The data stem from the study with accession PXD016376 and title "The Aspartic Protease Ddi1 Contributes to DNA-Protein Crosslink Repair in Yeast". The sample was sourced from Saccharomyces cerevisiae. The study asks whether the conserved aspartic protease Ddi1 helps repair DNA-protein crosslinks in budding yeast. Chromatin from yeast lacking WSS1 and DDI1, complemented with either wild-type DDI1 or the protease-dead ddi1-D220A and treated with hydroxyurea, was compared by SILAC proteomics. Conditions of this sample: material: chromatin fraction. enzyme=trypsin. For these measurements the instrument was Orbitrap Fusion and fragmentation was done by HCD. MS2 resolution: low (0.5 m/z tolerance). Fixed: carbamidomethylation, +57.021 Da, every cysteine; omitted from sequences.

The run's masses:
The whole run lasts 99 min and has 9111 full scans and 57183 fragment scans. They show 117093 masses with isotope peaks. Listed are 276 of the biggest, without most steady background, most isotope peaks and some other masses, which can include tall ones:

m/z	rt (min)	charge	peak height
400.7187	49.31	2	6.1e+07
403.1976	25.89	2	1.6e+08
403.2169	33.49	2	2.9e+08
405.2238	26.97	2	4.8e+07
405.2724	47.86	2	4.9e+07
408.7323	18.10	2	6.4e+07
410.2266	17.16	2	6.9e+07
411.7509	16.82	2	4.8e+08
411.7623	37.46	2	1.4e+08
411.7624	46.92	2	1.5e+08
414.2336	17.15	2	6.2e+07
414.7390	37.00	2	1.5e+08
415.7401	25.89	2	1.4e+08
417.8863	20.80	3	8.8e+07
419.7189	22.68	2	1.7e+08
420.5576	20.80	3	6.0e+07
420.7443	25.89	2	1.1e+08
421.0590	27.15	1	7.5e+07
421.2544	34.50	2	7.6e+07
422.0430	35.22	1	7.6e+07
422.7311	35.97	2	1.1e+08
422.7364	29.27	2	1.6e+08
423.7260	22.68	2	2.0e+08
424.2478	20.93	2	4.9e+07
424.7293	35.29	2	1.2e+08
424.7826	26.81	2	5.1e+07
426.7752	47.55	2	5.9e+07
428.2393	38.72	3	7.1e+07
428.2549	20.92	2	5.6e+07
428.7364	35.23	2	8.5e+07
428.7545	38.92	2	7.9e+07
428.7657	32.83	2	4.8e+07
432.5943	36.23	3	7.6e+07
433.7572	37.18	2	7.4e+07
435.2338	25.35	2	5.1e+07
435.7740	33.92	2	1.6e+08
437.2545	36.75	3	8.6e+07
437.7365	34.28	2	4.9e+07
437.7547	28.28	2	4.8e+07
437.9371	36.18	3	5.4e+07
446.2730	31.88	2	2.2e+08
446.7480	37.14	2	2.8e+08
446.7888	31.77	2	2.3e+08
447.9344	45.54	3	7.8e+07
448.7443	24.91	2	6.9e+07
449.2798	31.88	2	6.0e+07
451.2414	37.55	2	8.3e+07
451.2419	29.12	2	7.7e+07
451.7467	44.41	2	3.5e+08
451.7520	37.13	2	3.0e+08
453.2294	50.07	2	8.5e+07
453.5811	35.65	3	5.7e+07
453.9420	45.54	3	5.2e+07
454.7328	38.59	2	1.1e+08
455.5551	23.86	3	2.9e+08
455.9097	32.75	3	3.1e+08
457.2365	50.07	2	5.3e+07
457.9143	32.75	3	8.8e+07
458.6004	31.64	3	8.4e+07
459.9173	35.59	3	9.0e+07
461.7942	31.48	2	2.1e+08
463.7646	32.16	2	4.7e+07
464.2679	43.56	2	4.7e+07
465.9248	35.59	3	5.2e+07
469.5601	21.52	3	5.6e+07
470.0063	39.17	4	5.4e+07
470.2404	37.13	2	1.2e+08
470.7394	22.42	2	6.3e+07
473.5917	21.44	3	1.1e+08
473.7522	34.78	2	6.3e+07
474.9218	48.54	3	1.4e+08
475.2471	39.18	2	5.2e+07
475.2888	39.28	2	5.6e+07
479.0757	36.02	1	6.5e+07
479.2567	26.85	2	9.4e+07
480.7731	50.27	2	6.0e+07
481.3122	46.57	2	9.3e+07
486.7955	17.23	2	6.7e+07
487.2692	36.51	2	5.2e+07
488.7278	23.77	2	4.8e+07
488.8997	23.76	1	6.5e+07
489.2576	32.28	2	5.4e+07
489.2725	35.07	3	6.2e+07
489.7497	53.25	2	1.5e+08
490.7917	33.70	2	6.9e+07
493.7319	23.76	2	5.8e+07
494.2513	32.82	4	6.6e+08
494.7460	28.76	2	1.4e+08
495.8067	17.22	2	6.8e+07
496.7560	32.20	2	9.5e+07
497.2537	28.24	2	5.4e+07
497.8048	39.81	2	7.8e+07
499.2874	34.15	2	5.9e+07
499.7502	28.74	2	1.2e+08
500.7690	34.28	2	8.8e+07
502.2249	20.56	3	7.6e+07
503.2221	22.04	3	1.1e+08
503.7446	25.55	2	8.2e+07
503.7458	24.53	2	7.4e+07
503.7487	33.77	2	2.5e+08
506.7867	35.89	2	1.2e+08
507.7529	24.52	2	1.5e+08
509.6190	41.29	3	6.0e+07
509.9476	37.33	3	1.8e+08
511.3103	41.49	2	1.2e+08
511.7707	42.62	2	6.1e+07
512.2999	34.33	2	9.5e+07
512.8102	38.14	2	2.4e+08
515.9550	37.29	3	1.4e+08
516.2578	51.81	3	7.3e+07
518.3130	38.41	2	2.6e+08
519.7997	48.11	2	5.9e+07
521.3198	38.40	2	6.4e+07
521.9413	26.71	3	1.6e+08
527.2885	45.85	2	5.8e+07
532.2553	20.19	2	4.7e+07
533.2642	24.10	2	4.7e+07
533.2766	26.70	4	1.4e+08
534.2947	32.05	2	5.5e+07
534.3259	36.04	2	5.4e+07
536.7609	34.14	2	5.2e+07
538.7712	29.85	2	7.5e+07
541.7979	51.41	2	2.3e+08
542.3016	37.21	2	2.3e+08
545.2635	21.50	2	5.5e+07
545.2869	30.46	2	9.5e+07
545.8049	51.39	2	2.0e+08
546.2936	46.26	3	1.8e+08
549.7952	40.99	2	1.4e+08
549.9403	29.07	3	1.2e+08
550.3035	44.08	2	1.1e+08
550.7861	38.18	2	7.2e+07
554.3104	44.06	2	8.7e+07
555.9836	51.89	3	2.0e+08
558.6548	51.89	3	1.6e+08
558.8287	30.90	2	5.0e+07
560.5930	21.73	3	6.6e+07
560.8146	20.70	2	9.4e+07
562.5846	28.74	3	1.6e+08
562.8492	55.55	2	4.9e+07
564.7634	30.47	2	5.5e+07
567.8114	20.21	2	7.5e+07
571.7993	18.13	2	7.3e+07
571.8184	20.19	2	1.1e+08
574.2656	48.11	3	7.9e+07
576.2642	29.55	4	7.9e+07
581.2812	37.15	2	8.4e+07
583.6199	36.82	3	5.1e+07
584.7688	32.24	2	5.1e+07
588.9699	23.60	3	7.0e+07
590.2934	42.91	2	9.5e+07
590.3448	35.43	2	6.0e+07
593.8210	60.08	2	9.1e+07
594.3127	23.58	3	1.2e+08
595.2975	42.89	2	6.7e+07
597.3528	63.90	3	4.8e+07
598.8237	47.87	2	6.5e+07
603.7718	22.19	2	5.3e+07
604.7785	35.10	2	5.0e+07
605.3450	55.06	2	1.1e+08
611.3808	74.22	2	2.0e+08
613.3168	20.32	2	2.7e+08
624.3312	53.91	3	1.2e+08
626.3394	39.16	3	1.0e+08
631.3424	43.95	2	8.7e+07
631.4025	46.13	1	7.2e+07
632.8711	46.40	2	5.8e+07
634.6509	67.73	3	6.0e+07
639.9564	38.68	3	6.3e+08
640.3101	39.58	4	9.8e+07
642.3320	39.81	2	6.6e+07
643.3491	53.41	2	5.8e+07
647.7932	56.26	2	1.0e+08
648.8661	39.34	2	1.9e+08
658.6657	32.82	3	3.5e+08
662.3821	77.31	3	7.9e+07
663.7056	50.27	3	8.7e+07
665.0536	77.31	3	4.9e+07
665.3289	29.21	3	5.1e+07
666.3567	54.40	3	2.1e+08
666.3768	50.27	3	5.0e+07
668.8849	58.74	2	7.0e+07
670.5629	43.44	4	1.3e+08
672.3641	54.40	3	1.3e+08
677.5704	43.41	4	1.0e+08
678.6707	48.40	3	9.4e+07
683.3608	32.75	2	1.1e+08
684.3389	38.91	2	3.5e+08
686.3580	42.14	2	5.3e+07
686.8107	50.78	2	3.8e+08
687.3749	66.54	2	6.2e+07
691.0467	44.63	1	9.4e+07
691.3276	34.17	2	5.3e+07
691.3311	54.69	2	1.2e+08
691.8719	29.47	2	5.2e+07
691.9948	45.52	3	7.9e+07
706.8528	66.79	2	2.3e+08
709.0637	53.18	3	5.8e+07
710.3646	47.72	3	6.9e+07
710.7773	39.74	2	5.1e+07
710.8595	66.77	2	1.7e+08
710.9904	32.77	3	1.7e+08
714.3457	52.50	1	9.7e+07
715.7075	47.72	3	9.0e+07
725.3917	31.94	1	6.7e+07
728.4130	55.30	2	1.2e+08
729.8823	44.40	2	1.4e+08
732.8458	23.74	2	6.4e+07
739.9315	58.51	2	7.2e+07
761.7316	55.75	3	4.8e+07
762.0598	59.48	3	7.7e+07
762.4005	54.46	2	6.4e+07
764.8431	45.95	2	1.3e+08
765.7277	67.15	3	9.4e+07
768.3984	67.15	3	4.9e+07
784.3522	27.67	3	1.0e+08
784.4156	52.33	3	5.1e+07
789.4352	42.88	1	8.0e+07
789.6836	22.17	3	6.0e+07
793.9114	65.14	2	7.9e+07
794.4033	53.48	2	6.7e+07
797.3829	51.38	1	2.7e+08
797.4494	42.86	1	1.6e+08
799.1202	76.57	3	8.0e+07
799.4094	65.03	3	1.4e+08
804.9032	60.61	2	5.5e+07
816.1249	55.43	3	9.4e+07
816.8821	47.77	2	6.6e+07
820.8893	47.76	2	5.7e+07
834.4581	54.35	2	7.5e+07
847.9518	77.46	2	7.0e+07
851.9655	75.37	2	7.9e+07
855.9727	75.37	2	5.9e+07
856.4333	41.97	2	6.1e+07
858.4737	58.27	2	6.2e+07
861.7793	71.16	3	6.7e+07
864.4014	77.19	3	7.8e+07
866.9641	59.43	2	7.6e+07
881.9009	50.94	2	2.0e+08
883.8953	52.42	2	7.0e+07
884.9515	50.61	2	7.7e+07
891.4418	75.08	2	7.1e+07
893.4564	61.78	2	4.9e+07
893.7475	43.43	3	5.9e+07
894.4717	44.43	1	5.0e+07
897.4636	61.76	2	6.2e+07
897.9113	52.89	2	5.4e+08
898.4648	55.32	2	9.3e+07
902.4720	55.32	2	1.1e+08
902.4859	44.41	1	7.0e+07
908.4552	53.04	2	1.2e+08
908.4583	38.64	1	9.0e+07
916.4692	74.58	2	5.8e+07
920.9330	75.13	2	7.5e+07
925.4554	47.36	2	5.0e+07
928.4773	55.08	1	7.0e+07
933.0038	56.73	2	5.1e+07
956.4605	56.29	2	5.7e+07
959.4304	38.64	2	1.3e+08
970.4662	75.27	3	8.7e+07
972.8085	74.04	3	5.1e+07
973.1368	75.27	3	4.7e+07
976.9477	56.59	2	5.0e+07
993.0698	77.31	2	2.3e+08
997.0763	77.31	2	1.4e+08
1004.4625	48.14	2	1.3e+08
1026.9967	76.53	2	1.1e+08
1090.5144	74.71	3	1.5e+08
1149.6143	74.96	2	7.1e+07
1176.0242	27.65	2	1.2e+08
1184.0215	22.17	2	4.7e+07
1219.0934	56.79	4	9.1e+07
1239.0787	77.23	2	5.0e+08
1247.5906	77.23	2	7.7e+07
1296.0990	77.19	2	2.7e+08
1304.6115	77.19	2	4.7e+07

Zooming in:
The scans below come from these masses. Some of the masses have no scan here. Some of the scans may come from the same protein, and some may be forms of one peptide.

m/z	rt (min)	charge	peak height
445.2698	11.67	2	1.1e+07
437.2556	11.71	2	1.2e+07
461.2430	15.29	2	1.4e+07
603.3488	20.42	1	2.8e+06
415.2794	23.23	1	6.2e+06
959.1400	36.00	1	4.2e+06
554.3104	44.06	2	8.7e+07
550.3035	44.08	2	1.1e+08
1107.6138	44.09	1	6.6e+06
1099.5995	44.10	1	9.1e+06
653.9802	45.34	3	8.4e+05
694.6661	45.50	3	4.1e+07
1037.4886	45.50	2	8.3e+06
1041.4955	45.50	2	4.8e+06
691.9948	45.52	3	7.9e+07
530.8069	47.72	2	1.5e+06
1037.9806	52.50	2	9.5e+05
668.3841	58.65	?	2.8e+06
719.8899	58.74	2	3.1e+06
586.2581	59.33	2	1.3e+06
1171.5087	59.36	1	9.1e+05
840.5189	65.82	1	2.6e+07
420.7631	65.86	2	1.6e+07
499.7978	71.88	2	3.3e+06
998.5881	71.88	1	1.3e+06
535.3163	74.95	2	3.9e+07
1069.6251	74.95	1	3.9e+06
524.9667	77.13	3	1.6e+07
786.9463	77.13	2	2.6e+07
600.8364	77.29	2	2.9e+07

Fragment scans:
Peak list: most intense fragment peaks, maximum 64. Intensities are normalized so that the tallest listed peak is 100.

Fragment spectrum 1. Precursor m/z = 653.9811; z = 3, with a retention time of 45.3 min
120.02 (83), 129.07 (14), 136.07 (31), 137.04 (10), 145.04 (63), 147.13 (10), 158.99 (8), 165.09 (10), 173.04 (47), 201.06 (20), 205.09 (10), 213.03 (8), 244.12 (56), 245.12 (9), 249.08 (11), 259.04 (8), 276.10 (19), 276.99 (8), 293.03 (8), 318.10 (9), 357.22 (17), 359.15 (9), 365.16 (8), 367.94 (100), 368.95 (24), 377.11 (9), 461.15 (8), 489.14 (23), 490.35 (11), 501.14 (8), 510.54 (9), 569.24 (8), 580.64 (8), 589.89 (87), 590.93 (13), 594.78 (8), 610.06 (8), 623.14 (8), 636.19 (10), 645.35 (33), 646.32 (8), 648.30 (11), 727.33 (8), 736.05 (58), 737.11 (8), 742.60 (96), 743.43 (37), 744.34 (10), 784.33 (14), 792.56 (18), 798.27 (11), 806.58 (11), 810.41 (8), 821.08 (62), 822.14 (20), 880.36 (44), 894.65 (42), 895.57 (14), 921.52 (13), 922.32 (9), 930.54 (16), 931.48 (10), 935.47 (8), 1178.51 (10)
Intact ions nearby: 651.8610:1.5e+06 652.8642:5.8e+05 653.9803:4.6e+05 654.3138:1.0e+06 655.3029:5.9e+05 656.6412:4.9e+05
ID: TAFGLYEPCHGSAPDLPK, 0.99
Fragment assignments:
mz,ion
147.13,y1+
244.12,y2+
357.22,y3+
569.24,y5+
727.33,y7+
784.33,y8+
921.52,y9+
461.15,y9++
1178.51,y11+
589.89,y11++
736.05,y13++
792.56,y14++
821.08,y15++
894.65,y16++
173.04,b2+
377.11,b4+
129.07,y1-H2O+
623.14,y6-NH3+
359.15,b4-H2O+
145.04,a2+
648.30,prec-H2O+++
120.02,Imm-F
136.07,Imm-Y

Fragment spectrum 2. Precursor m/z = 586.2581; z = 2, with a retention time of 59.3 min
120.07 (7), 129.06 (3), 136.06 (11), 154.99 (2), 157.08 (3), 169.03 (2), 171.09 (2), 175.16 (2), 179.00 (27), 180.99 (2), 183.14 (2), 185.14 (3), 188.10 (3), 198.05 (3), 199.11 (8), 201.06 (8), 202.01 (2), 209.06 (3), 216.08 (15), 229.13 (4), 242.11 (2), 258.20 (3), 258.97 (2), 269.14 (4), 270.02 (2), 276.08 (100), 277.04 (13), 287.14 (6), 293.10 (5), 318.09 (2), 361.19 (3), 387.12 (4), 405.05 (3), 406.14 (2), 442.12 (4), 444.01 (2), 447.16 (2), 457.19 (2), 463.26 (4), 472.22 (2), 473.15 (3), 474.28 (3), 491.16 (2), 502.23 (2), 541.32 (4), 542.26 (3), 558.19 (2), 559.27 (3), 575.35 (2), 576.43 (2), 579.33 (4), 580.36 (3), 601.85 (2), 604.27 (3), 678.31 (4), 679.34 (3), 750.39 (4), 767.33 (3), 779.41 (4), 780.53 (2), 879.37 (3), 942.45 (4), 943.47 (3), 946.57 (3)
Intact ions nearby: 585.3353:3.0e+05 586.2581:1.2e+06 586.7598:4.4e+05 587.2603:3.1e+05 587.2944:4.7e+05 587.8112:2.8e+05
ID: NTAFGLYEPC, 0.99
Fragment assignments:
mz,ion
179.00,y1+
276.08,y2+
405.05,y3+
216.08,b2+
287.14,b3+
491.16,b5+
604.27,b6+
767.33,b7+
387.12,y3-H2O+
198.05,b2-H2O+
199.11,b2-NH3+
269.14,b3-H2O+
473.15,b5-H2O+
750.39,b7-NH3+
879.37,b8-NH3+
188.10,a2+
120.07,Imm-F
136.06,Imm-Y

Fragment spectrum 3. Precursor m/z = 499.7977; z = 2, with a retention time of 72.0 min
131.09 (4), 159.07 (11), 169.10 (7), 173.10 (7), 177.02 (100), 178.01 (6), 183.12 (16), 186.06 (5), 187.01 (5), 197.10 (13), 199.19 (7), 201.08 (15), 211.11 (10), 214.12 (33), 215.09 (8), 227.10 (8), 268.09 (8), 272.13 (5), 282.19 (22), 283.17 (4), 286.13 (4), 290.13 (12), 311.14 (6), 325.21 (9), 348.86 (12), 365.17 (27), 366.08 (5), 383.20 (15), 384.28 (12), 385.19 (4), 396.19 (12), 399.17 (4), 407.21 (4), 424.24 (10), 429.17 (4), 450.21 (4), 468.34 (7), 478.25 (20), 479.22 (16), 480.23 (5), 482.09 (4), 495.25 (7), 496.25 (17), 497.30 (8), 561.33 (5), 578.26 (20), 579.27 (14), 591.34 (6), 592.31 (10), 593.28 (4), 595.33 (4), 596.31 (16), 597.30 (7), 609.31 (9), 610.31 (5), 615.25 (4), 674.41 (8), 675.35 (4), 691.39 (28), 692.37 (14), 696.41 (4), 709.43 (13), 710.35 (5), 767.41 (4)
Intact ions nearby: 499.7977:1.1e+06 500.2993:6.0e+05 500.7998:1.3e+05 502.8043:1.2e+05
ID: VNPIATILSA, 0.99
Fragment assignments:
mz,ion
177.02,y2+
290.13,y3+
214.12,b2+
311.14,b3+
424.24,b4+
495.25,b5+
596.31,b6+
709.43,b7+
159.07,y2-H2O+
272.13,y3-H2O+
767.41,y8-H2O+
197.10,b2-NH3+
407.21,b4-NH3+
478.25,b5-NH3+
578.26,b6-H2O+
691.39,b7-H2O+
186.06,a2+
396.19,a4+
597.30,b6+ 13C
710.35,b7+ 13C

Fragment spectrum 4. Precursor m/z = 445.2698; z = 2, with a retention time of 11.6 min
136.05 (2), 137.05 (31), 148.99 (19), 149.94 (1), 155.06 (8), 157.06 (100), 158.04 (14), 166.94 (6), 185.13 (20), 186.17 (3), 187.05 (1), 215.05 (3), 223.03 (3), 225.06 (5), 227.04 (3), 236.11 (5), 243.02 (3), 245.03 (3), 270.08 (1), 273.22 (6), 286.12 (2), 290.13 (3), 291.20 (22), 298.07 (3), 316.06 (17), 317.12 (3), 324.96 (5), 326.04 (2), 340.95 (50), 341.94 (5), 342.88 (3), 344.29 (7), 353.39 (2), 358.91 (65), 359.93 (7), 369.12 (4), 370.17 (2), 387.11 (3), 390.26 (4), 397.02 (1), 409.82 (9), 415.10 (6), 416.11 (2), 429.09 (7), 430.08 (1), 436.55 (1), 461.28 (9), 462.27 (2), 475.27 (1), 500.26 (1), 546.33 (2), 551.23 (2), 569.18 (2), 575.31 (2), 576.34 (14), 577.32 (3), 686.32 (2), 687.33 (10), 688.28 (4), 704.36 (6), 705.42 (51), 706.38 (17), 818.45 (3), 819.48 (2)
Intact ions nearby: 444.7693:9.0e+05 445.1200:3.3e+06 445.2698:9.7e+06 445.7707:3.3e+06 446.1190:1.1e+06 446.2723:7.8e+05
ID: AIEDAVK(+8.01)K(+8.01), 0.99
Fragment assignments:
mz,ion
155.06,y1+
291.20,y2+
390.26,y3+
461.28,y4+
576.34,y5+
705.42,y6+
818.45,y7+
409.82,y7++
185.13,b2+
429.09,b4+
137.05,y1-H2O+
273.22,y2-H2O+
687.33,y6-H2O+
157.06,a2+
430.08,b4+ 13C
462.27,y4+ 13C
577.32,y5+ 13C
706.38,y6+ 13C
819.48,y7+ 13C

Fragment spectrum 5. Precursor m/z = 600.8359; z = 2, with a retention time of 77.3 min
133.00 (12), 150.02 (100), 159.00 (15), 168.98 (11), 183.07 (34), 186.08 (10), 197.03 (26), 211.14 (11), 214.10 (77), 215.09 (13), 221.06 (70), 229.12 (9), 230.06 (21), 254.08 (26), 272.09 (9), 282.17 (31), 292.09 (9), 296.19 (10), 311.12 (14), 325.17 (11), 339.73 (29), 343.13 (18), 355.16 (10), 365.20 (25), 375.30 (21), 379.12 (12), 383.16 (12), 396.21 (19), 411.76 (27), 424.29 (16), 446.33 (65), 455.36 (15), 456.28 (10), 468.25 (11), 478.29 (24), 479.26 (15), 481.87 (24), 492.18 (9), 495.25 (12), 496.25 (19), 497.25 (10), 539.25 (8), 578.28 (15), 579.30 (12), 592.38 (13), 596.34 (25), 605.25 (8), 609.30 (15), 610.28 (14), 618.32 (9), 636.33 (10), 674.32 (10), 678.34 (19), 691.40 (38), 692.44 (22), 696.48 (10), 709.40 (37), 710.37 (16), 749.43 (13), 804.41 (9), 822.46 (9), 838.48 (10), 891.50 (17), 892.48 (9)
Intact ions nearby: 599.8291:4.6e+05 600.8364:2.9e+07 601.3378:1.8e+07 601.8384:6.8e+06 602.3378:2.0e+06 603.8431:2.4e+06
Relative to scan 3, this peptide measures about 202.08 Da heavier. The peaks in common include scan 3's b2+, b3+, b4+, b5+, b6+ and b7+. Moved by the same mass: scan 3's y2+ to 379.12 (y4+ here), y3+ to 492.18 (y5+ here).
ID: VNPIATILSAAM, 0.99
Fragment assignments:
mz,ion
150.02,y1+
221.06,y2+
292.09,y3+
379.12,y4+
492.18,y5+
605.25,y6+
214.10,b2+
311.12,b3+
424.29,b4+
495.25,b5+
596.34,b6+
709.40,b7+
822.46,b8+
197.03,b2-NH3+
478.29,b5-NH3+
578.28,b6-H2O+
691.40,b7-H2O+
891.50,b9-H2O+
186.08,a2+
396.21,a4+
692.44,b7-H2O+ 13C
710.37,b7+ 13C

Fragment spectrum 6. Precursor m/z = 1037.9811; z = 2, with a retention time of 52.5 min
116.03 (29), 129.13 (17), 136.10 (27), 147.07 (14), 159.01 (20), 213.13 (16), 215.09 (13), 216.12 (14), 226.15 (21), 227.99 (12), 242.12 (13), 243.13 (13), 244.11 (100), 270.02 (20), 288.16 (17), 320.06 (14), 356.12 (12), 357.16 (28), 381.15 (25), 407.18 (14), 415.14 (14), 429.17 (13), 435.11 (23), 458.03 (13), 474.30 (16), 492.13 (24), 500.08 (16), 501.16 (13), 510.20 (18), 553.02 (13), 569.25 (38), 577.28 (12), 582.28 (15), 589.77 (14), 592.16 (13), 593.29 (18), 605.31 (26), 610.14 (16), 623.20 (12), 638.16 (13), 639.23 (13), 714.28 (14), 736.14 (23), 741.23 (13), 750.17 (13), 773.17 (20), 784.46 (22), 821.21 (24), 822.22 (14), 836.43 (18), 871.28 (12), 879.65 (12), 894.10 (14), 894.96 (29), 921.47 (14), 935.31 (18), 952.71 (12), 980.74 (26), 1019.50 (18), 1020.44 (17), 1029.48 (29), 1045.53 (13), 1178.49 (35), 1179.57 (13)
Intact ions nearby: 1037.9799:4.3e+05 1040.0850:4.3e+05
Against scan 1, the neutral mass is about 115.03 Da heavier. Recurring here: scan 1's y1+, y2+, y3+, y5+, y8+, y9+, y11+ and y11++. Moved by the same mass: that scan's b2+ to 288.16 (b3+ here), b4+ to 492.13 (b5+ here).
ID: N(+0.98)TAFGLYEPCHGSAPDLPK, 0.95
Fragment assignments:
mz,ion
147.07,y1+
244.11,y2+
357.16,y3+
569.25,y5+
784.46,y8+
921.47,y9+
1178.49,y11+
589.77,y11++
288.16,b3+
435.11,b4+
492.13,b5+
605.31,b6+
129.13,y1-H2O+
226.15,y2-H2O+
270.02,b3-H2O+
407.18,a4+
577.28,a6+
136.10,Imm-Y
1179.57,y11+ 13C

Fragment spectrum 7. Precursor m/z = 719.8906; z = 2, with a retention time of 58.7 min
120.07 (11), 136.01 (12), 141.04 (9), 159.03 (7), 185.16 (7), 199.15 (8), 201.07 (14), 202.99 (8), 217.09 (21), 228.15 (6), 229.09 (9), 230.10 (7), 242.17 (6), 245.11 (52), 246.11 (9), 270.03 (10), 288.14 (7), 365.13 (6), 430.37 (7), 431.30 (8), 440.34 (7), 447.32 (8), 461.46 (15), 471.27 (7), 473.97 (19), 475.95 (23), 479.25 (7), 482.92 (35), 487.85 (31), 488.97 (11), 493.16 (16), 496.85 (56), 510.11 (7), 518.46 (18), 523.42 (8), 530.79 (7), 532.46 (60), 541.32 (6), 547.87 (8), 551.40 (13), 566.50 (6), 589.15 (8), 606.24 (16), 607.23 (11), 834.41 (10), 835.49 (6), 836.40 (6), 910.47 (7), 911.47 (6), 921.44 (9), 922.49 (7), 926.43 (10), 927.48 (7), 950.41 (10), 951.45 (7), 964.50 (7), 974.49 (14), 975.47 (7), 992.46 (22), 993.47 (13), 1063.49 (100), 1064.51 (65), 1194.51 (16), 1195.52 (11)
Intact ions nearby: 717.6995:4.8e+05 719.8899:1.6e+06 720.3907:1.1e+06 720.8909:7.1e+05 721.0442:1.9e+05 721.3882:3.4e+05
ID: VQHQLIDSAAMIL, 0.99
Fragment assignments:
mz,ion
245.11,y2+
447.32,y4+
228.15,b2+
365.13,b3+
493.16,b4+
606.24,b5+
834.41,b7+
921.44,b8+
992.46,b9+
496.85,b9++
1063.49,b10+
532.46,b10++
1194.51,b11+
589.15,b5-NH3+
974.49,b9-H2O+
487.85,b9-H2O++
964.50,a9+
835.49,b7+ 13C
993.47,b9+ 13C
1064.51,b10+ 13C
1195.52,b11+ 13C

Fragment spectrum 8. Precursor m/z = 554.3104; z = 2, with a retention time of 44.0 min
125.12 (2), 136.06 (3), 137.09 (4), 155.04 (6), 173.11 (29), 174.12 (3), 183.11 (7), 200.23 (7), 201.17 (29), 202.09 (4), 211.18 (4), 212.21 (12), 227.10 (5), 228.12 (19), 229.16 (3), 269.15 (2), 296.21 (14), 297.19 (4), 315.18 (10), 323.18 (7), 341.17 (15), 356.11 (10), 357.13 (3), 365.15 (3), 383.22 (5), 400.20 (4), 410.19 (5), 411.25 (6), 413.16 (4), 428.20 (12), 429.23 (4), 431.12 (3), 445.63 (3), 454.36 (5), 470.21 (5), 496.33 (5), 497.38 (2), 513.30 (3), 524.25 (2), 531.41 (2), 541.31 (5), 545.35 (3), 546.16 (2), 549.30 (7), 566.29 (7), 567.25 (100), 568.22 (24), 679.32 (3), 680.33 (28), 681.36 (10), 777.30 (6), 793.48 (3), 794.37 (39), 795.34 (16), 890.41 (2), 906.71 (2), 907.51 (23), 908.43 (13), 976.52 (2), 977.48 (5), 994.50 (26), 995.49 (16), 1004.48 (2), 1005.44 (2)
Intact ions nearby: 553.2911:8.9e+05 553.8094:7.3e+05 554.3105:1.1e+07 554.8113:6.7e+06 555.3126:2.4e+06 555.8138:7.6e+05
ID: LSLNLPEEGK(+8.01), 0.99
Fragment assignments:
mz,ion
155.04,y1+
212.21,y2+
341.17,y3+
470.21,y4+
567.25,y5+
680.33,y6+
794.37,y7+
907.51,y8+
454.36,y8++
994.50,y9+
201.17,b2+
428.20,b4+
541.31,b5+
137.09,y1-H2O+
323.18,y3-H2O+
549.30,y5-H2O+
777.30,y7-NH3+
890.41,y8-NH3+
976.52,y9-H2O+
977.48,y9-NH3+
183.11,b2-H2O+
296.21,b3-H2O+
410.19,b4-H2O+
411.25,b4-NH3+
524.25,b5-NH3+
173.11,a2+
400.20,a4+
513.30,a5+
545.35,prec-H2O++
429.23,b4+ 13C
568.22,y5+ 13C
681.36,y6+ 13C
795.34,y7+ 13C
908.43,y8+ 13C
995.49,y9+ 13C

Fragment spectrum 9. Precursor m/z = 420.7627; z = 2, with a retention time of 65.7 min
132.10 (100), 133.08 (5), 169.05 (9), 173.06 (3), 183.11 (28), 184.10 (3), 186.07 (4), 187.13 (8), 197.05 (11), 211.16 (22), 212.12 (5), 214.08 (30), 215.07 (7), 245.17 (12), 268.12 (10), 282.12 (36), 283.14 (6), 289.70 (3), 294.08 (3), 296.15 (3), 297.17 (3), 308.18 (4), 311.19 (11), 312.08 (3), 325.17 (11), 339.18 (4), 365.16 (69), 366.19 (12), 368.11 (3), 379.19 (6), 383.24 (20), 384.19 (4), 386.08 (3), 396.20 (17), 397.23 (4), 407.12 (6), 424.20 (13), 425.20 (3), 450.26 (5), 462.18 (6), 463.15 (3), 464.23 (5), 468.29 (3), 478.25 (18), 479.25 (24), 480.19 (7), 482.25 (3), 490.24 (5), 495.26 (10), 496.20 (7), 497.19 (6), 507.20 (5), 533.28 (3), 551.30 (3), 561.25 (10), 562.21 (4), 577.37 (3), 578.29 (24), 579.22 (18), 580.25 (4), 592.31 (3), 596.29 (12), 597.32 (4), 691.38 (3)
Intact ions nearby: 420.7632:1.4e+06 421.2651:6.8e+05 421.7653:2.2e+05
Relative to scan 3, the neutral mass is about 158.07 Da lighter. Recurring here: scan 3's b2+, b3+, b4+, b5+ and b6+. Shifted by that mass: that scan's y3+ to 132.10 (y1+ here).
ID: VNPIATIL, 0.99
Fragment assignments:
mz,ion
132.10,y1+
245.17,y2+
214.08,b2+
311.19,b3+
424.20,b4+
495.26,b5+
596.29,b6+
197.05,b2-NH3+
294.08,b3-NH3+
407.12,b4-NH3+
478.25,b5-NH3+
578.29,b6-H2O+
691.38,b7-H2O+
186.07,a2+
396.20,a4+
425.20,b4+ 13C
597.32,b6+ 13C

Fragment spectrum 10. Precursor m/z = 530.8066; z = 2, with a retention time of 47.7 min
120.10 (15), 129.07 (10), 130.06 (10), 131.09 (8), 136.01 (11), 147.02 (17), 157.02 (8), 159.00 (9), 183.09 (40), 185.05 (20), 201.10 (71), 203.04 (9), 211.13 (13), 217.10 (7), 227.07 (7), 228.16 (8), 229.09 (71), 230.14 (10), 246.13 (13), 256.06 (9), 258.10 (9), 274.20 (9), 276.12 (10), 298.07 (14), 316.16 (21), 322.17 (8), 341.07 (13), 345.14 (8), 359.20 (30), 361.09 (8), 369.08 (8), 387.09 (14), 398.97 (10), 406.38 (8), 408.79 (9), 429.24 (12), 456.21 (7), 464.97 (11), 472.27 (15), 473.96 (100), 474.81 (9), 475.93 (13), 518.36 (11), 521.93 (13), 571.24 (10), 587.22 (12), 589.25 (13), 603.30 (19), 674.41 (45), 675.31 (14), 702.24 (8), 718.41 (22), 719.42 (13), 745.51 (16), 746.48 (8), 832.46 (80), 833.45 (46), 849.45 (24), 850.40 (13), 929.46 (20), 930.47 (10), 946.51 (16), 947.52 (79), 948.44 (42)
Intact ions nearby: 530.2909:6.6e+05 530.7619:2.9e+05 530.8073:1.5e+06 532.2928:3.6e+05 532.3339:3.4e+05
ID: IDSAAMILVK, 0.99
Fragment assignments:
mz,ion
147.02,y1+
246.13,y2+
359.20,y3+
472.27,y4+
603.30,y5+
674.41,y6+
745.51,y7+
832.46,y8+
947.52,y9+
229.09,b2+
316.16,b3+
387.09,b4+
589.25,b6+
702.24,b7+
129.07,y1-H2O+
130.06,y1-NH3+
228.16,y2-H2O+
929.46,y9-H2O+
211.13,b2-H2O+
298.07,b3-H2O+
369.08,b4-H2O+
571.24,b6-H2O+
201.10,a2+
521.93,prec-H2O++
675.31,y6+ 13C
746.48,y7+ 13C
833.45,y8+ 13C
948.44,y9+ 13C

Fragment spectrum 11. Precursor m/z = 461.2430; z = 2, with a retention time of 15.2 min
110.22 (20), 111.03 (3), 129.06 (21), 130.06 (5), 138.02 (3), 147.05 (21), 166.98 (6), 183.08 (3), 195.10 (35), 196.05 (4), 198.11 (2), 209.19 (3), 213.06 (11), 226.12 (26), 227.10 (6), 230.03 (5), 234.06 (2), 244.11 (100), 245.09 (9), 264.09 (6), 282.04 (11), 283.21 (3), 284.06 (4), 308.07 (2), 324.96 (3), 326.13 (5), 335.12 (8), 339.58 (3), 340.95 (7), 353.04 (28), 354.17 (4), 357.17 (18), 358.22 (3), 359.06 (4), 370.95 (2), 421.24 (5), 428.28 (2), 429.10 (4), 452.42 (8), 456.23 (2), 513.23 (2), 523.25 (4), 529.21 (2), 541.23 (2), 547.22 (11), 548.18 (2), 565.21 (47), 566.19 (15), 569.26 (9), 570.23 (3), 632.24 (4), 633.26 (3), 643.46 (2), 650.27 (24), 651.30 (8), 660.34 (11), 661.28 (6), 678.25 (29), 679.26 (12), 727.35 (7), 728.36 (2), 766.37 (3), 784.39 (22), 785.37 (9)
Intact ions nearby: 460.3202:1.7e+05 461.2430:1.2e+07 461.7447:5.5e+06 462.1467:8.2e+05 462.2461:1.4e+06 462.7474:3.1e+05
Compared with scan 1, this peptide measures about 1038.45 Da lighter. Shared peaks include scan 1's y1+, y2+, y3+, y5+, y7+ and y8+.
ID: HGSAPDLPK, 0.99
Fragment assignments:
mz,ion
147.05,y1+
244.11,y2+
357.17,y3+
569.26,y5+
727.35,y7+
784.39,y8+
195.10,b2+
282.04,b3+
353.04,b4+
565.21,b6+
678.25,b7+
129.06,y1-H2O+
226.12,y2-H2O+
766.37,y8-H2O+
264.09,b3-H2O+
335.12,b4-H2O+
547.22,b6-H2O+
660.34,b7-H2O+
166.98,a2+
650.27,a7+
354.17,b4+ 13C
358.22,y3+ 13C
548.18,b6-H2O+ 13C
566.19,b6+ 13C
570.23,y5+ 13C
661.28,b7-H2O+ 13C
679.26,b7+ 13C
728.36,y7+ 13C
785.37,y8+ 13C

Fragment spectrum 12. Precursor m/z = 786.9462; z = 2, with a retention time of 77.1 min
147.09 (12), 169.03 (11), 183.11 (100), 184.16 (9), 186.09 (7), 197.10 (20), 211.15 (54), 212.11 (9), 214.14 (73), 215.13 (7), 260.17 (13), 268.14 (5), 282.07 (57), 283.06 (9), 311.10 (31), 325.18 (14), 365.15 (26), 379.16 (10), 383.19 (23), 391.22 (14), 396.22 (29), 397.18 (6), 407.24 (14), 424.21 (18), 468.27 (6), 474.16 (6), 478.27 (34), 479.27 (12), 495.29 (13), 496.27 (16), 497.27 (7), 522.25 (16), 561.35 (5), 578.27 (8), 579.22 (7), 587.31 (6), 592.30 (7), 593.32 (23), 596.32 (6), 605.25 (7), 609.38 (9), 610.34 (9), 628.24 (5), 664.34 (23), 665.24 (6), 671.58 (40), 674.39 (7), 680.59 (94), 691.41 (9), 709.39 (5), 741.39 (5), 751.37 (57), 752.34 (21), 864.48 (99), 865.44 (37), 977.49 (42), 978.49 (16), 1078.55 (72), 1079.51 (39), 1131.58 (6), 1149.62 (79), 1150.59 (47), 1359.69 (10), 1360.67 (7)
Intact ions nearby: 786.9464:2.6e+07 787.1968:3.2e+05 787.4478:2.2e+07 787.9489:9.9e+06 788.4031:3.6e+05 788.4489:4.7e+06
Relative to scan 5, the neutral mass is about 372.22 Da heavier. Shared peaks include scan 5's b2+, b3+, b4+, b5+, b6+ and b7+. Moved by the same mass: scan 5's y1+ to 522.25 (y4+ here), y2+ to 593.32 (y5+ here), y3+ to 664.34 (y6+ here), y4+ to 751.37 (y7+ here), y5+ to 864.48 (y8+ here).
ID: VNPIATILSAAMMLK, 0.99
Fragment assignments:
mz,ion
147.09,y1+
260.17,y2+
391.22,y3+
522.25,y4+
593.32,y5+
664.34,y6+
751.37,y7+
864.48,y8+
977.49,y9+
1078.55,y10+
1149.62,y11+
1359.69,y13+
680.59,y13++
214.14,b2+
311.10,b3+
424.21,b4+
495.29,b5+
596.32,b6+
709.39,b7+
1131.58,y11-H2O+
197.10,b2-NH3+
407.24,b4-NH3+
478.27,b5-NH3+
578.27,b6-H2O+
691.41,b7-H2O+
186.09,a2+
396.22,a4+
479.27,b5-NH3+ 13C
665.24,y6+ 13C
752.34,y7+ 13C
865.44,y8+ 13C
978.49,y9+ 13C
1079.51,y10+ 13C
1150.59,y11+ 13C
1360.67,y13+ 13C

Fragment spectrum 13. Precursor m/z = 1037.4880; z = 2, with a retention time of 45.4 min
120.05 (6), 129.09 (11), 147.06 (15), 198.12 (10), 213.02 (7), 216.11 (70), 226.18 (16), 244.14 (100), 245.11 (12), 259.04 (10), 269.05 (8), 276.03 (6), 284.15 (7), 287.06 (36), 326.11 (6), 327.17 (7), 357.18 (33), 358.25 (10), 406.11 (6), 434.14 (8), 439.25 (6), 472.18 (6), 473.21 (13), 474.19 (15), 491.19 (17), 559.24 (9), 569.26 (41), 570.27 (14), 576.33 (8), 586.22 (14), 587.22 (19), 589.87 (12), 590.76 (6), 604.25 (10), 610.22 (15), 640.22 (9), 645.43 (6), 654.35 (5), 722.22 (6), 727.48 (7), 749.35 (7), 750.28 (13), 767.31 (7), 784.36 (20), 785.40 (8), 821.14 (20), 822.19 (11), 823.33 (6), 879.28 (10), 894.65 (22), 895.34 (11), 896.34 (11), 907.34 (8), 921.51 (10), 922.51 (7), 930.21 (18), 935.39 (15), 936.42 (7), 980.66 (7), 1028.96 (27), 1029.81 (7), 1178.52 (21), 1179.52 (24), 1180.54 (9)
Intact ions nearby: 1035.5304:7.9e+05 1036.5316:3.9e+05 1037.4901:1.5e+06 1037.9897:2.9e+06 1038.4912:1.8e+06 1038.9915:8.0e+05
Compared with scan 6, this peptide measures about 0.99 Da lighter. Shared peaks include scan 6's y1+, y2+, y3+, y5+, y8+, y9+, y11+ and y11++.
ID: NTAFGLYEPCHGSAPDLPK, 0.99
Fragment assignments:
mz,ion
147.06,y1+
244.14,y2+
357.18,y3+
472.18,y4+
569.26,y5+
640.22,y6+
727.48,y7+
784.36,y8+
921.51,y9+
1178.52,y11+
589.87,y11++
654.35,y12++
821.14,y15++
894.65,y16++
980.66,y18++
216.11,b2+
287.06,b3+
434.14,b4+
491.19,b5+
604.25,b6+
896.34,b8+
129.09,y1-H2O+
226.18,y2-H2O+
645.43,y12-H2O++
198.12,b2-H2O+
269.05,b3-H2O+
473.21,b5-H2O+
474.19,b5-NH3+
586.22,b6-H2O+
587.22,b6-NH3+
749.35,b7-H2O+
750.28,b7-NH3+
879.28,b8-NH3+
259.04,a3+
406.11,a4+
576.33,a6+
120.05,Imm-F
358.25,y3+ 13C
570.27,y5+ 13C
785.40,y8+ 13C
922.51,y9+ 13C

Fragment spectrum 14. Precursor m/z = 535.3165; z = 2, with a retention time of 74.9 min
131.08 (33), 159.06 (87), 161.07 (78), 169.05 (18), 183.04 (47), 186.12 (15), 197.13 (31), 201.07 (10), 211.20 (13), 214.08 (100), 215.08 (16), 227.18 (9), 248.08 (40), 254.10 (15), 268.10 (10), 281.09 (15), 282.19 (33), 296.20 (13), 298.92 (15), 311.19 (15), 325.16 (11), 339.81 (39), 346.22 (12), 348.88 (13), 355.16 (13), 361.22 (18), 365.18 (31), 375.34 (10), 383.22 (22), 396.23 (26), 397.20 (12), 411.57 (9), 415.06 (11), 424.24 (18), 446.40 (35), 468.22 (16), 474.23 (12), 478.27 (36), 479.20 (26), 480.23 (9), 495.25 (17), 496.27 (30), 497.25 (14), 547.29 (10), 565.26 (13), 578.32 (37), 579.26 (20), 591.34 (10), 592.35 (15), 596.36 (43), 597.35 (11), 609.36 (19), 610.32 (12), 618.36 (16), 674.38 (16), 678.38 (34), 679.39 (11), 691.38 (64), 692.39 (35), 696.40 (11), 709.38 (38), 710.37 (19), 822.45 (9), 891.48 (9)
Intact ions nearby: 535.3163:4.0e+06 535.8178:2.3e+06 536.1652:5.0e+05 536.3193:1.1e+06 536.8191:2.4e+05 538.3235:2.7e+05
Relative to scan 3, this peptide measures about 71.04 Da heavier. Shared peaks include scan 3's b2+, b3+, b4+, b5+, b6+ and b7+. Moved by the same mass: scan 3's y2+ to 248.08 (y3+ here), y3+ to 361.22 (y4+ here).
ID: VNPIATILSAA, 0.99
Fragment assignments:
mz,ion
161.07,y2+
248.08,y3+
361.22,y4+
474.23,y5+
214.08,b2+
311.19,b3+
424.24,b4+
495.25,b5+
596.36,b6+
709.38,b7+
822.45,b8+
197.13,b2-NH3+
478.27,b5-NH3+
578.32,b6-H2O+
691.38,b7-H2O+
891.48,b9-H2O+
186.12,a2+
396.23,a4+
597.35,b6+ 13C
692.39,b7-H2O+ 13C
710.37,b7+ 13C

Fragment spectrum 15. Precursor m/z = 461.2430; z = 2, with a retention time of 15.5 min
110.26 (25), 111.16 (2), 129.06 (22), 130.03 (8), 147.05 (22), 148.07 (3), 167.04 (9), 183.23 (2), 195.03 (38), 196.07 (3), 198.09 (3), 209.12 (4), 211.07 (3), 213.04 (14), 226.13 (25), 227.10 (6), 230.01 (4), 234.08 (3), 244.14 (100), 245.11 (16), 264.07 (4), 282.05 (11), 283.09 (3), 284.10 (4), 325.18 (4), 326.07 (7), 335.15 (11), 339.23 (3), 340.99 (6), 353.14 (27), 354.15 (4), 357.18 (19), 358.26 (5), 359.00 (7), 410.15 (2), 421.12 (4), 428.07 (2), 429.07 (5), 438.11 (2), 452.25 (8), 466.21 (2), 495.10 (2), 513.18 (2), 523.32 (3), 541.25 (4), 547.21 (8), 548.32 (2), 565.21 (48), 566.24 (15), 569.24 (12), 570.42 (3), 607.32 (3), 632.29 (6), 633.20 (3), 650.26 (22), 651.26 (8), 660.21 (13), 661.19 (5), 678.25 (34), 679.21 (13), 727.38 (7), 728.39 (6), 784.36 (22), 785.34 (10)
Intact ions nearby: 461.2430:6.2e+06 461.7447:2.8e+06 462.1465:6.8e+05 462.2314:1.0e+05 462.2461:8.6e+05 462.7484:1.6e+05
Same precursor as scan 11 and at about the same time. Recurring here: that scan's b6+, b7+, y1+, y2+, y3+, y5+, y7+ and y8+.
ID: HGSAPDLPK, 0.99
Fragment assignments:
mz,ion
147.05,y1+
244.14,y2+
357.18,y3+
569.24,y5+
727.38,y7+
784.36,y8+
195.03,b2+
282.05,b3+
353.14,b4+
565.21,b6+
678.25,b7+
129.06,y1-H2O+
226.13,y2-H2O+
339.23,y3-H2O+
264.07,b3-H2O+
335.15,b4-H2O+
547.21,b6-H2O+
660.21,b7-H2O+
167.04,a2+
650.26,a7+
452.25,prec-H2O++
354.15,b4+ 13C
358.26,y3+ 13C
548.32,b6-H2O+ 13C
566.24,b6+ 13C
570.42,y5+ 13C
661.19,b7-H2O+ 13C
679.21,b7+ 13C
785.34,y8+ 13C

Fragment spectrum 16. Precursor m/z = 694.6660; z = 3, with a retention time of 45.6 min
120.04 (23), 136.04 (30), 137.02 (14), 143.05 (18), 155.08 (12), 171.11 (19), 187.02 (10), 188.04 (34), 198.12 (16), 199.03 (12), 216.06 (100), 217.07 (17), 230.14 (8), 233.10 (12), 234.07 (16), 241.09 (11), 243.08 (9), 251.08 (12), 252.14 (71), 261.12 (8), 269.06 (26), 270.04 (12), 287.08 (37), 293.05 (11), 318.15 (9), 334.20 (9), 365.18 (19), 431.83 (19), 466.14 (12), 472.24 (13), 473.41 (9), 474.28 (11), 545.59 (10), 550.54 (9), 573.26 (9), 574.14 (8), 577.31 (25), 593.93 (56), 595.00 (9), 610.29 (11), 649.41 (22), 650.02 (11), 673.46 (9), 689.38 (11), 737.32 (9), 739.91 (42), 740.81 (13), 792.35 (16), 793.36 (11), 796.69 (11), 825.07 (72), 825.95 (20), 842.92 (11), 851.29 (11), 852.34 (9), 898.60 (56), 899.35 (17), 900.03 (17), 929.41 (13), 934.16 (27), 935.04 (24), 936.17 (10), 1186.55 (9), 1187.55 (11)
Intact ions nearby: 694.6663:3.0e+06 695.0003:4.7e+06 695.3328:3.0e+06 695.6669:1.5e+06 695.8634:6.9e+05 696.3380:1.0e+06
Against scan 13, this peptide measures about 8.01 Da heavier. Recurring here: scan 13's b2+ and b3+. Moved by the same mass: that scan's y1+ to 155.08, y2+ to 252.14, y3+ to 365.18, y5+ to 577.31, y8+ to 792.35.
ID: NTAFGLYEPCHGSAPDLPK(+8.01), 0.99
Fragment assignments:
mz,ion
155.08,y1+
252.14,y2+
365.18,y3+
577.31,y5+
792.35,y8+
929.41,y9+
1186.55,y11+
593.93,y11++
739.91,y13++
796.69,y14++
825.07,y15++
550.54,y15+++
898.60,y16++
934.16,y17++
216.06,b2+
287.08,b3+
198.12,b2-H2O+
269.06,b3-H2O+
188.04,a2+
120.04,Imm-F
136.04,Imm-Y

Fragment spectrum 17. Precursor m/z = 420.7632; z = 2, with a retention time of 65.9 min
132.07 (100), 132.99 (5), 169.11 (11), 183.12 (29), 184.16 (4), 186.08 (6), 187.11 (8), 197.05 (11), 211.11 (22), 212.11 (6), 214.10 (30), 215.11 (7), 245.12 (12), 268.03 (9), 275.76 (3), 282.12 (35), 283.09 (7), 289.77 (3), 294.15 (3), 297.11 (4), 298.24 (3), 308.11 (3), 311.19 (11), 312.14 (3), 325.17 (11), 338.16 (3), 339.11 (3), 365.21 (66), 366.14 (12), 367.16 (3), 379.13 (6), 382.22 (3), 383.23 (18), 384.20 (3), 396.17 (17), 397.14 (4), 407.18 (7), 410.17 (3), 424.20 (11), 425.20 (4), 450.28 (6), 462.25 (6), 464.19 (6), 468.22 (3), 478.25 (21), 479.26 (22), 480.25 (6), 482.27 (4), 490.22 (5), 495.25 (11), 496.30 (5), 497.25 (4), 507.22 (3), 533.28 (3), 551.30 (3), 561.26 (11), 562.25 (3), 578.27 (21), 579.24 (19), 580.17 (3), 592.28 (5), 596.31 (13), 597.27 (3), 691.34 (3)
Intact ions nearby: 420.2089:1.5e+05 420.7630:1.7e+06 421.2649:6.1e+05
Same precursor as scan 9 and at about the same time. Shared peaks include that scan's b2+, b3+, b4+, b5+, b6+, y1+ and y2+.
ID: VNPIATIL, 0.99
Fragment assignments:
mz,ion
132.07,y1+
245.12,y2+
214.10,b2+
311.19,b3+
424.20,b4+
495.25,b5+
596.31,b6+
197.05,b2-NH3+
294.15,b3-NH3+
407.18,b4-NH3+
478.25,b5-NH3+
578.27,b6-H2O+
691.34,b7-H2O+
186.08,a2+
425.20,b4+ 13C
597.27,b6+ 13C

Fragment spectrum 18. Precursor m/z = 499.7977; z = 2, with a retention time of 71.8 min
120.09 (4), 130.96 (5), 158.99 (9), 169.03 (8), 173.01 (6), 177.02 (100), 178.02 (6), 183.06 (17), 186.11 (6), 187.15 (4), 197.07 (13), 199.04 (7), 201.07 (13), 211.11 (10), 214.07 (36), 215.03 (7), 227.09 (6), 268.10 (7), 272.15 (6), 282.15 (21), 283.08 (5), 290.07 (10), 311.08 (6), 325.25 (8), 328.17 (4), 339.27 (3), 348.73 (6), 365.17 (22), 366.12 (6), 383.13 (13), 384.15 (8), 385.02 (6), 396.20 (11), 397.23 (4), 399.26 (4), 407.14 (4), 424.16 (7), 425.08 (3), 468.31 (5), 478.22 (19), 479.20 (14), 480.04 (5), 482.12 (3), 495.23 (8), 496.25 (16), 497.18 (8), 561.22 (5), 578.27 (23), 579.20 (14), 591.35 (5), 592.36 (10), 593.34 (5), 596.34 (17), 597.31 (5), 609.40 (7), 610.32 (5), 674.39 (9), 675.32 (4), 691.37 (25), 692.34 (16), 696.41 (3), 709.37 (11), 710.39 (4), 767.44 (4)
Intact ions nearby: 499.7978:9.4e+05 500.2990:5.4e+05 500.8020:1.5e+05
The same precursor as scan 3 and at about the same time. Recurring here: scan 3's b2+, b3+, b4+, b5+, b6+, b7+, y2+ and y3+.
ID: VNPIATILSA, 0.99
Fragment assignments:
mz,ion
177.02,y2+
290.07,y3+
214.07,b2+
311.08,b3+
424.16,b4+
495.23,b5+
596.34,b6+
709.37,b7+
158.99,y2-H2O+
272.15,y3-H2O+
767.44,y8-H2O+
197.07,b2-NH3+
407.14,b4-NH3+
478.22,b5-NH3+
578.27,b6-H2O+
691.37,b7-H2O+
186.11,a2+
396.20,a4+
597.31,b6+ 13C
710.39,b7+ 13C

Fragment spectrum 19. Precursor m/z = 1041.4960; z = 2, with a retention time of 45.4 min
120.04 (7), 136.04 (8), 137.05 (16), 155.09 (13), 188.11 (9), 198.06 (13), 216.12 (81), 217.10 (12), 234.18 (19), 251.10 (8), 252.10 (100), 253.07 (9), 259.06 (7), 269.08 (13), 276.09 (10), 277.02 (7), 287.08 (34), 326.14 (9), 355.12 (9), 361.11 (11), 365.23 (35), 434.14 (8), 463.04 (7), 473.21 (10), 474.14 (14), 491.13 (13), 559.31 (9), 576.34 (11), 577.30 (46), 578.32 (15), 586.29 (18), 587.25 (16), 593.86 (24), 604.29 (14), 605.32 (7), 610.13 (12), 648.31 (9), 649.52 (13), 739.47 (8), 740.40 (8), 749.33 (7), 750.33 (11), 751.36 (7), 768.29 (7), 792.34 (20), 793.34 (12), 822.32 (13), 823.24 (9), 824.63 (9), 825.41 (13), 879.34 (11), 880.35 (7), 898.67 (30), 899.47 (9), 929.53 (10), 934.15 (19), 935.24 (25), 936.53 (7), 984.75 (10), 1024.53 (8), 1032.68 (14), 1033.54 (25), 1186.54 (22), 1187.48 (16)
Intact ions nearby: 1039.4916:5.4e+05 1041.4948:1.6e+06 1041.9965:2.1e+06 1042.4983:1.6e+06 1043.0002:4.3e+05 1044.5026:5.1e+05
Same neutral mass as scan 16, at another charge and at about the same time. Recurring here: scan 16's y3+, y5+, y8+, y9+, y11+, y11++, y16++ and y17++.
ID: NTAFGLYEPCHGSAPDLPK(+8.01), 0.99
Fragment assignments:
mz,ion
155.09,y1+
252.10,y2+
365.23,y3+
577.30,y5+
648.31,y6+
792.34,y8+
929.53,y9+
1186.54,y11+
593.86,y11++
898.67,y16++
934.15,y17++
216.12,b2+
287.08,b3+
434.14,b4+
491.13,b5+
604.29,b6+
137.05,y1-H2O+
234.18,y2-H2O+
559.31,y5-H2O+
198.06,b2-H2O+
269.08,b3-H2O+
473.21,b5-H2O+
474.14,b5-NH3+
586.29,b6-H2O+
749.33,b7-H2O+
750.33,b7-NH3+
879.34,b8-NH3+
188.11,a2+
259.06,a3+
576.34,a6+
739.47,a7+
1032.68,prec-H2O++
120.04,Imm-F
136.04,Imm-Y
578.32,y5+ 13C
605.32,b6+ 13C
751.36,b7-NH3+ 13C
793.34,y8+ 13C
880.35,b8-NH3+ 13C
1187.48,y11+ 13C

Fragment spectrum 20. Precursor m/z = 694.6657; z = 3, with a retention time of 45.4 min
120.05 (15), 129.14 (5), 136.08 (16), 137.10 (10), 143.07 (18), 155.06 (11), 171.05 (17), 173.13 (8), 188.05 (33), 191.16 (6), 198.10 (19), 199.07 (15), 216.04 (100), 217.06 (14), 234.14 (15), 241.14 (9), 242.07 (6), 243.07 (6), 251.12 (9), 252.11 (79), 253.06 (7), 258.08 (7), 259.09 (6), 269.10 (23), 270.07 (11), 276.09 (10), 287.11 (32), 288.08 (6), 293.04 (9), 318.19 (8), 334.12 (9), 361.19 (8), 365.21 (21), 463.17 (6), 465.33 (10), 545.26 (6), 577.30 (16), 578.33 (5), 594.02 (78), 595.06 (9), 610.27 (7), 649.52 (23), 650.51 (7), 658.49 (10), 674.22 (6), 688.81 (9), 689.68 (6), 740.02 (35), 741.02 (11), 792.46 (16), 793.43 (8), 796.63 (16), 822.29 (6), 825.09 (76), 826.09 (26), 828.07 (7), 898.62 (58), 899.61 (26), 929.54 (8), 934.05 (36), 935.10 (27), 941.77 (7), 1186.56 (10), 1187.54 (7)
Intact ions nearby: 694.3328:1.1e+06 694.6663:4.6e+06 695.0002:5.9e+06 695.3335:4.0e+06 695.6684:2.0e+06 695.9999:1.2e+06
Same precursor as scan 16 and at about the same time. The peaks in common include scan 16's y9+, y11+, y11++, y13++, y14++, y15++, y16++ and y17++.
ID: NTAFGLYEPCHGSAPDLPK(+8.01), 0.99
Fragment assignments:
mz,ion
155.06,y1+
252.11,y2+
365.21,y3+
577.30,y5+
792.46,y8+
929.54,y9+
465.33,y9++
545.26,y10++
1186.56,y11+
594.02,y11++
658.49,y12++
740.02,y13++
796.63,y14++
825.09,y15++
898.62,y16++
934.05,y17++
216.04,b2+
287.11,b3+
674.22,b12++
234.14,y2-H2O+
649.52,y12-H2O++
198.10,b2-H2O+
269.10,b3-H2O+
188.05,a2+
688.81,prec-H2O+++
120.05,Imm-F
136.08,Imm-Y
578.33,y5+ 13C
793.43,y8+ 13C
1187.54,y11+ 13C

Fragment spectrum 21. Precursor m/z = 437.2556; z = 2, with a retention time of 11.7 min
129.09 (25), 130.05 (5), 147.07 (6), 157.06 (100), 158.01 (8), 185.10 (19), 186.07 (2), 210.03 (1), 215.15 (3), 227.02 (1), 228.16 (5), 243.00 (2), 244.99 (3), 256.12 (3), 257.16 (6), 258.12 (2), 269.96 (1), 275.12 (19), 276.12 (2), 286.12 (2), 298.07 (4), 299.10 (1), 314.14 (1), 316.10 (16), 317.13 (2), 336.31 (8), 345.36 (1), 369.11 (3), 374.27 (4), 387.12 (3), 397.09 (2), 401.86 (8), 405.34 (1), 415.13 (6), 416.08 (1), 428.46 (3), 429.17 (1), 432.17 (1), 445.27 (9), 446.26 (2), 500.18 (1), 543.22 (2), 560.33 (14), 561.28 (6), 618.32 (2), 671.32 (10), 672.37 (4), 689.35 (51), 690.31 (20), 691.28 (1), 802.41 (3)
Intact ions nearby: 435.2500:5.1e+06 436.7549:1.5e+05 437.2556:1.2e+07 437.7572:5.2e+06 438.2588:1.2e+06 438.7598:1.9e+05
Relative to scan 4, the neutral mass is about 16.03 Da lighter. The peaks in common include that scan's b2+ and b4+. Moved by the same mass: that scan's y2+ to 275.12, y3+ to 374.27, y4+ to 445.27, y5+ to 560.33, y6+ to 689.35.
ID: AIEDAVKK, 0.99
Fragment assignments:
mz,ion
147.07,y1+
275.12,y2+
374.27,y3+
445.27,y4+
560.33,y5+
689.35,y6+
802.41,y7+
401.86,y7++
185.10,b2+
429.17,b4+
500.18,b5+
129.09,y1-H2O+
257.16,y2-H2O+
543.22,y5-NH3+
671.32,y6-H2O+
336.31,y6-H2O++
157.06,a2+
446.26,y4+ 13C
561.28,y5+ 13C
690.31,y6+ 13C

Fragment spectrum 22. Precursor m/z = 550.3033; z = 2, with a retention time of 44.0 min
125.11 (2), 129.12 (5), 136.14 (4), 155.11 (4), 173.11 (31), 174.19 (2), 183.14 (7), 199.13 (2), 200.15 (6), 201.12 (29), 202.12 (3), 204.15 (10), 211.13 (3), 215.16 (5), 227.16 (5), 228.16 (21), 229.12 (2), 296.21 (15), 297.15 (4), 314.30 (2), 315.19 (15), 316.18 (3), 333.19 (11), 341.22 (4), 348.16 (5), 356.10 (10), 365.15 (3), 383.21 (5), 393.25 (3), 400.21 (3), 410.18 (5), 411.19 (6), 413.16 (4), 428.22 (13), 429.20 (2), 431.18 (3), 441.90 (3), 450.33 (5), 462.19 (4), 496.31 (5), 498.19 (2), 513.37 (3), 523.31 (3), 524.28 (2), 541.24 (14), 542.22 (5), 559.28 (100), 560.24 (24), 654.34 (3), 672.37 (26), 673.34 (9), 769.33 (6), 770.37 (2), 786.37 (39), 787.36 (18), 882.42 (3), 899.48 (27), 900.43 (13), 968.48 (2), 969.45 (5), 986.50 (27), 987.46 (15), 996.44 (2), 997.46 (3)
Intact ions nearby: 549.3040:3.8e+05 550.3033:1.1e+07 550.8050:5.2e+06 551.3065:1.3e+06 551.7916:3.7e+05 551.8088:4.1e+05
Compared with scan 8, this peptide measures about 8.01 Da lighter. The peaks in common include that scan's b2+ and b4+. Shifted by that mass: scan 8's y2+ to 204.15, y3+ to 333.19, y4+ to 462.19, y5+ to 559.28, y6+ to 672.37.
ID: LSLNLPEEGK, 0.99
Fragment assignments:
mz,ion
204.15,y2+
333.19,y3+
462.19,y4+
559.28,y5+
672.37,y6+
786.37,y7+
899.48,y8+
450.33,y8++
986.50,y9+
201.12,b2+
314.30,b3+
428.22,b4+
129.12,y1-H2O+
315.19,y3-H2O+
654.34,y6-H2O+
769.33,y7-NH3+
882.42,y8-NH3+
968.48,y9-H2O+
969.45,y9-NH3+
183.14,b2-H2O+
296.21,b3-H2O+
410.18,b4-H2O+
411.19,b4-NH3+
523.31,b5-H2O+
173.11,a2+
400.21,a4+
513.37,a5+
429.20,b4+ 13C
560.24,y5+ 13C
673.34,y6+ 13C
770.37,y7-NH3+ 13C
787.36,y7+ 13C
900.43,y8+ 13C
987.46,y9+ 13C

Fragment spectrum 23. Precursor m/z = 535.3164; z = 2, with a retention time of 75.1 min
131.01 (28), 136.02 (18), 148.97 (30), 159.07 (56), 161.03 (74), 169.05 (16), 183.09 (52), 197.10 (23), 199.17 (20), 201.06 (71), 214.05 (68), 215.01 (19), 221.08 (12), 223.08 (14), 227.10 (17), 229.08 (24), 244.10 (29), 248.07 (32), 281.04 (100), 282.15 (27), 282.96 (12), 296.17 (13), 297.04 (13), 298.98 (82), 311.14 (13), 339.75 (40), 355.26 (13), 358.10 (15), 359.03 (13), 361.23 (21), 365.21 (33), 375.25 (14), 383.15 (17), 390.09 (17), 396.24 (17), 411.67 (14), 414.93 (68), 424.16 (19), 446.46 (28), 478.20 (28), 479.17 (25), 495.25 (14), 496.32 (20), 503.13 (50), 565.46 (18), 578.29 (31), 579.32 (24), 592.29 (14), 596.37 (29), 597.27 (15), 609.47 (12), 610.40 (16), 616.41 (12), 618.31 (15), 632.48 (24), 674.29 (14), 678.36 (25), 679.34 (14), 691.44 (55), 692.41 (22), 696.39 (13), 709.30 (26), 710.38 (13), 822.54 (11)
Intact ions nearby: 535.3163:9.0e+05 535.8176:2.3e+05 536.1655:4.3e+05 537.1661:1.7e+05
Same precursor as scan 14 and at about the same time. Recurring here: scan 14's b4+, b5+, b6+, b7+, b8+, y2+, y3+ and y4+.
ID: VNPIATILSAA, 0.99
Fragment assignments:
mz,ion
161.03,y2+
248.07,y3+
361.23,y4+
214.05,b2+
311.14,b3+
424.16,b4+
495.25,b5+
596.37,b6+
709.30,b7+
822.54,b8+
197.10,b2-NH3+
478.20,b5-NH3+
578.29,b6-H2O+
396.24,a4+
710.38,b7+ 13C

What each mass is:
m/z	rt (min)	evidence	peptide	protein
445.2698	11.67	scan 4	AIEDAVK(+8.01)K(+8.01)	LEU2
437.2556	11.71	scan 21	AIEDAVKK	LEU2
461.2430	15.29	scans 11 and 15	HGSAPDLPK	LEU2
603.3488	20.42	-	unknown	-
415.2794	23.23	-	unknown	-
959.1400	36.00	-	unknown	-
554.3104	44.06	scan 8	LSLNLPEEGK(+8.01)	LEU2
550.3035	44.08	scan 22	LSLNLPEEGK	LEU2
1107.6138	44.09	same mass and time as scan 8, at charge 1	LSLNLPEEGK(+8.01)	LEU2
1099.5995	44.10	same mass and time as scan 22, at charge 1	LSLNLPEEGK	LEU2
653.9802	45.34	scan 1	TAFGLYEPCHGSAPDLPK	LEU2
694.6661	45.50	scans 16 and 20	NTAFGLYEPCHGSAPDLPK(+8.01)	LEU2
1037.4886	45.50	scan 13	NTAFGLYEPCHGSAPDLPK	LEU2
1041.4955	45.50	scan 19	NTAFGLYEPCHGSAPDLPK(+8.01)	LEU2
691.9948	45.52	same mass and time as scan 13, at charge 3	NTAFGLYEPCHGSAPDLPK	LEU2
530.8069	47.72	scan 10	IDSAAMILVK	LEU2
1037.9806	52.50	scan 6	N(+0.98)TAFGLYEPCHGSAPDLPK	LEU2
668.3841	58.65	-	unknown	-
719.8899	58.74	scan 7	VQHQLIDSAAMIL	LEU2
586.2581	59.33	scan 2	NTAFGLYEPC	LEU2
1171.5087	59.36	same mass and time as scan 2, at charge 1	NTAFGLYEPC	LEU2
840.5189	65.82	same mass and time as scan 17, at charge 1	VNPIATIL	LEU2
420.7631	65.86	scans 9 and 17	VNPIATIL	LEU2
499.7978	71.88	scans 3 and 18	VNPIATILSA	LEU2
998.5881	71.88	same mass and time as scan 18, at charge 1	VNPIATILSA	LEU2
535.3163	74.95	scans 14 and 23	VNPIATILSAA	LEU2
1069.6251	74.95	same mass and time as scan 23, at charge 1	VNPIATILSAA	LEU2
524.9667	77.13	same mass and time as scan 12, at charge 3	VNPIATILSAAMMLK	LEU2
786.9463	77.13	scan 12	VNPIATILSAAMMLK	LEU2
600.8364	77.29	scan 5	VNPIATILSAAM	LEU2

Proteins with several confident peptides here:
- Scans 1, 2, 3, 4, 5, 6, 7, 8, 9, 10, 11, 12, 13, 14, 15, 16, 17, 18, 19, 20, 21, 22 and 23: 13 peptides of 3-isopropylmalate dehydrogenase (LEU2, P04173). These scans cover residues 219-233, 278-296 and 299-331 of its 364 residues.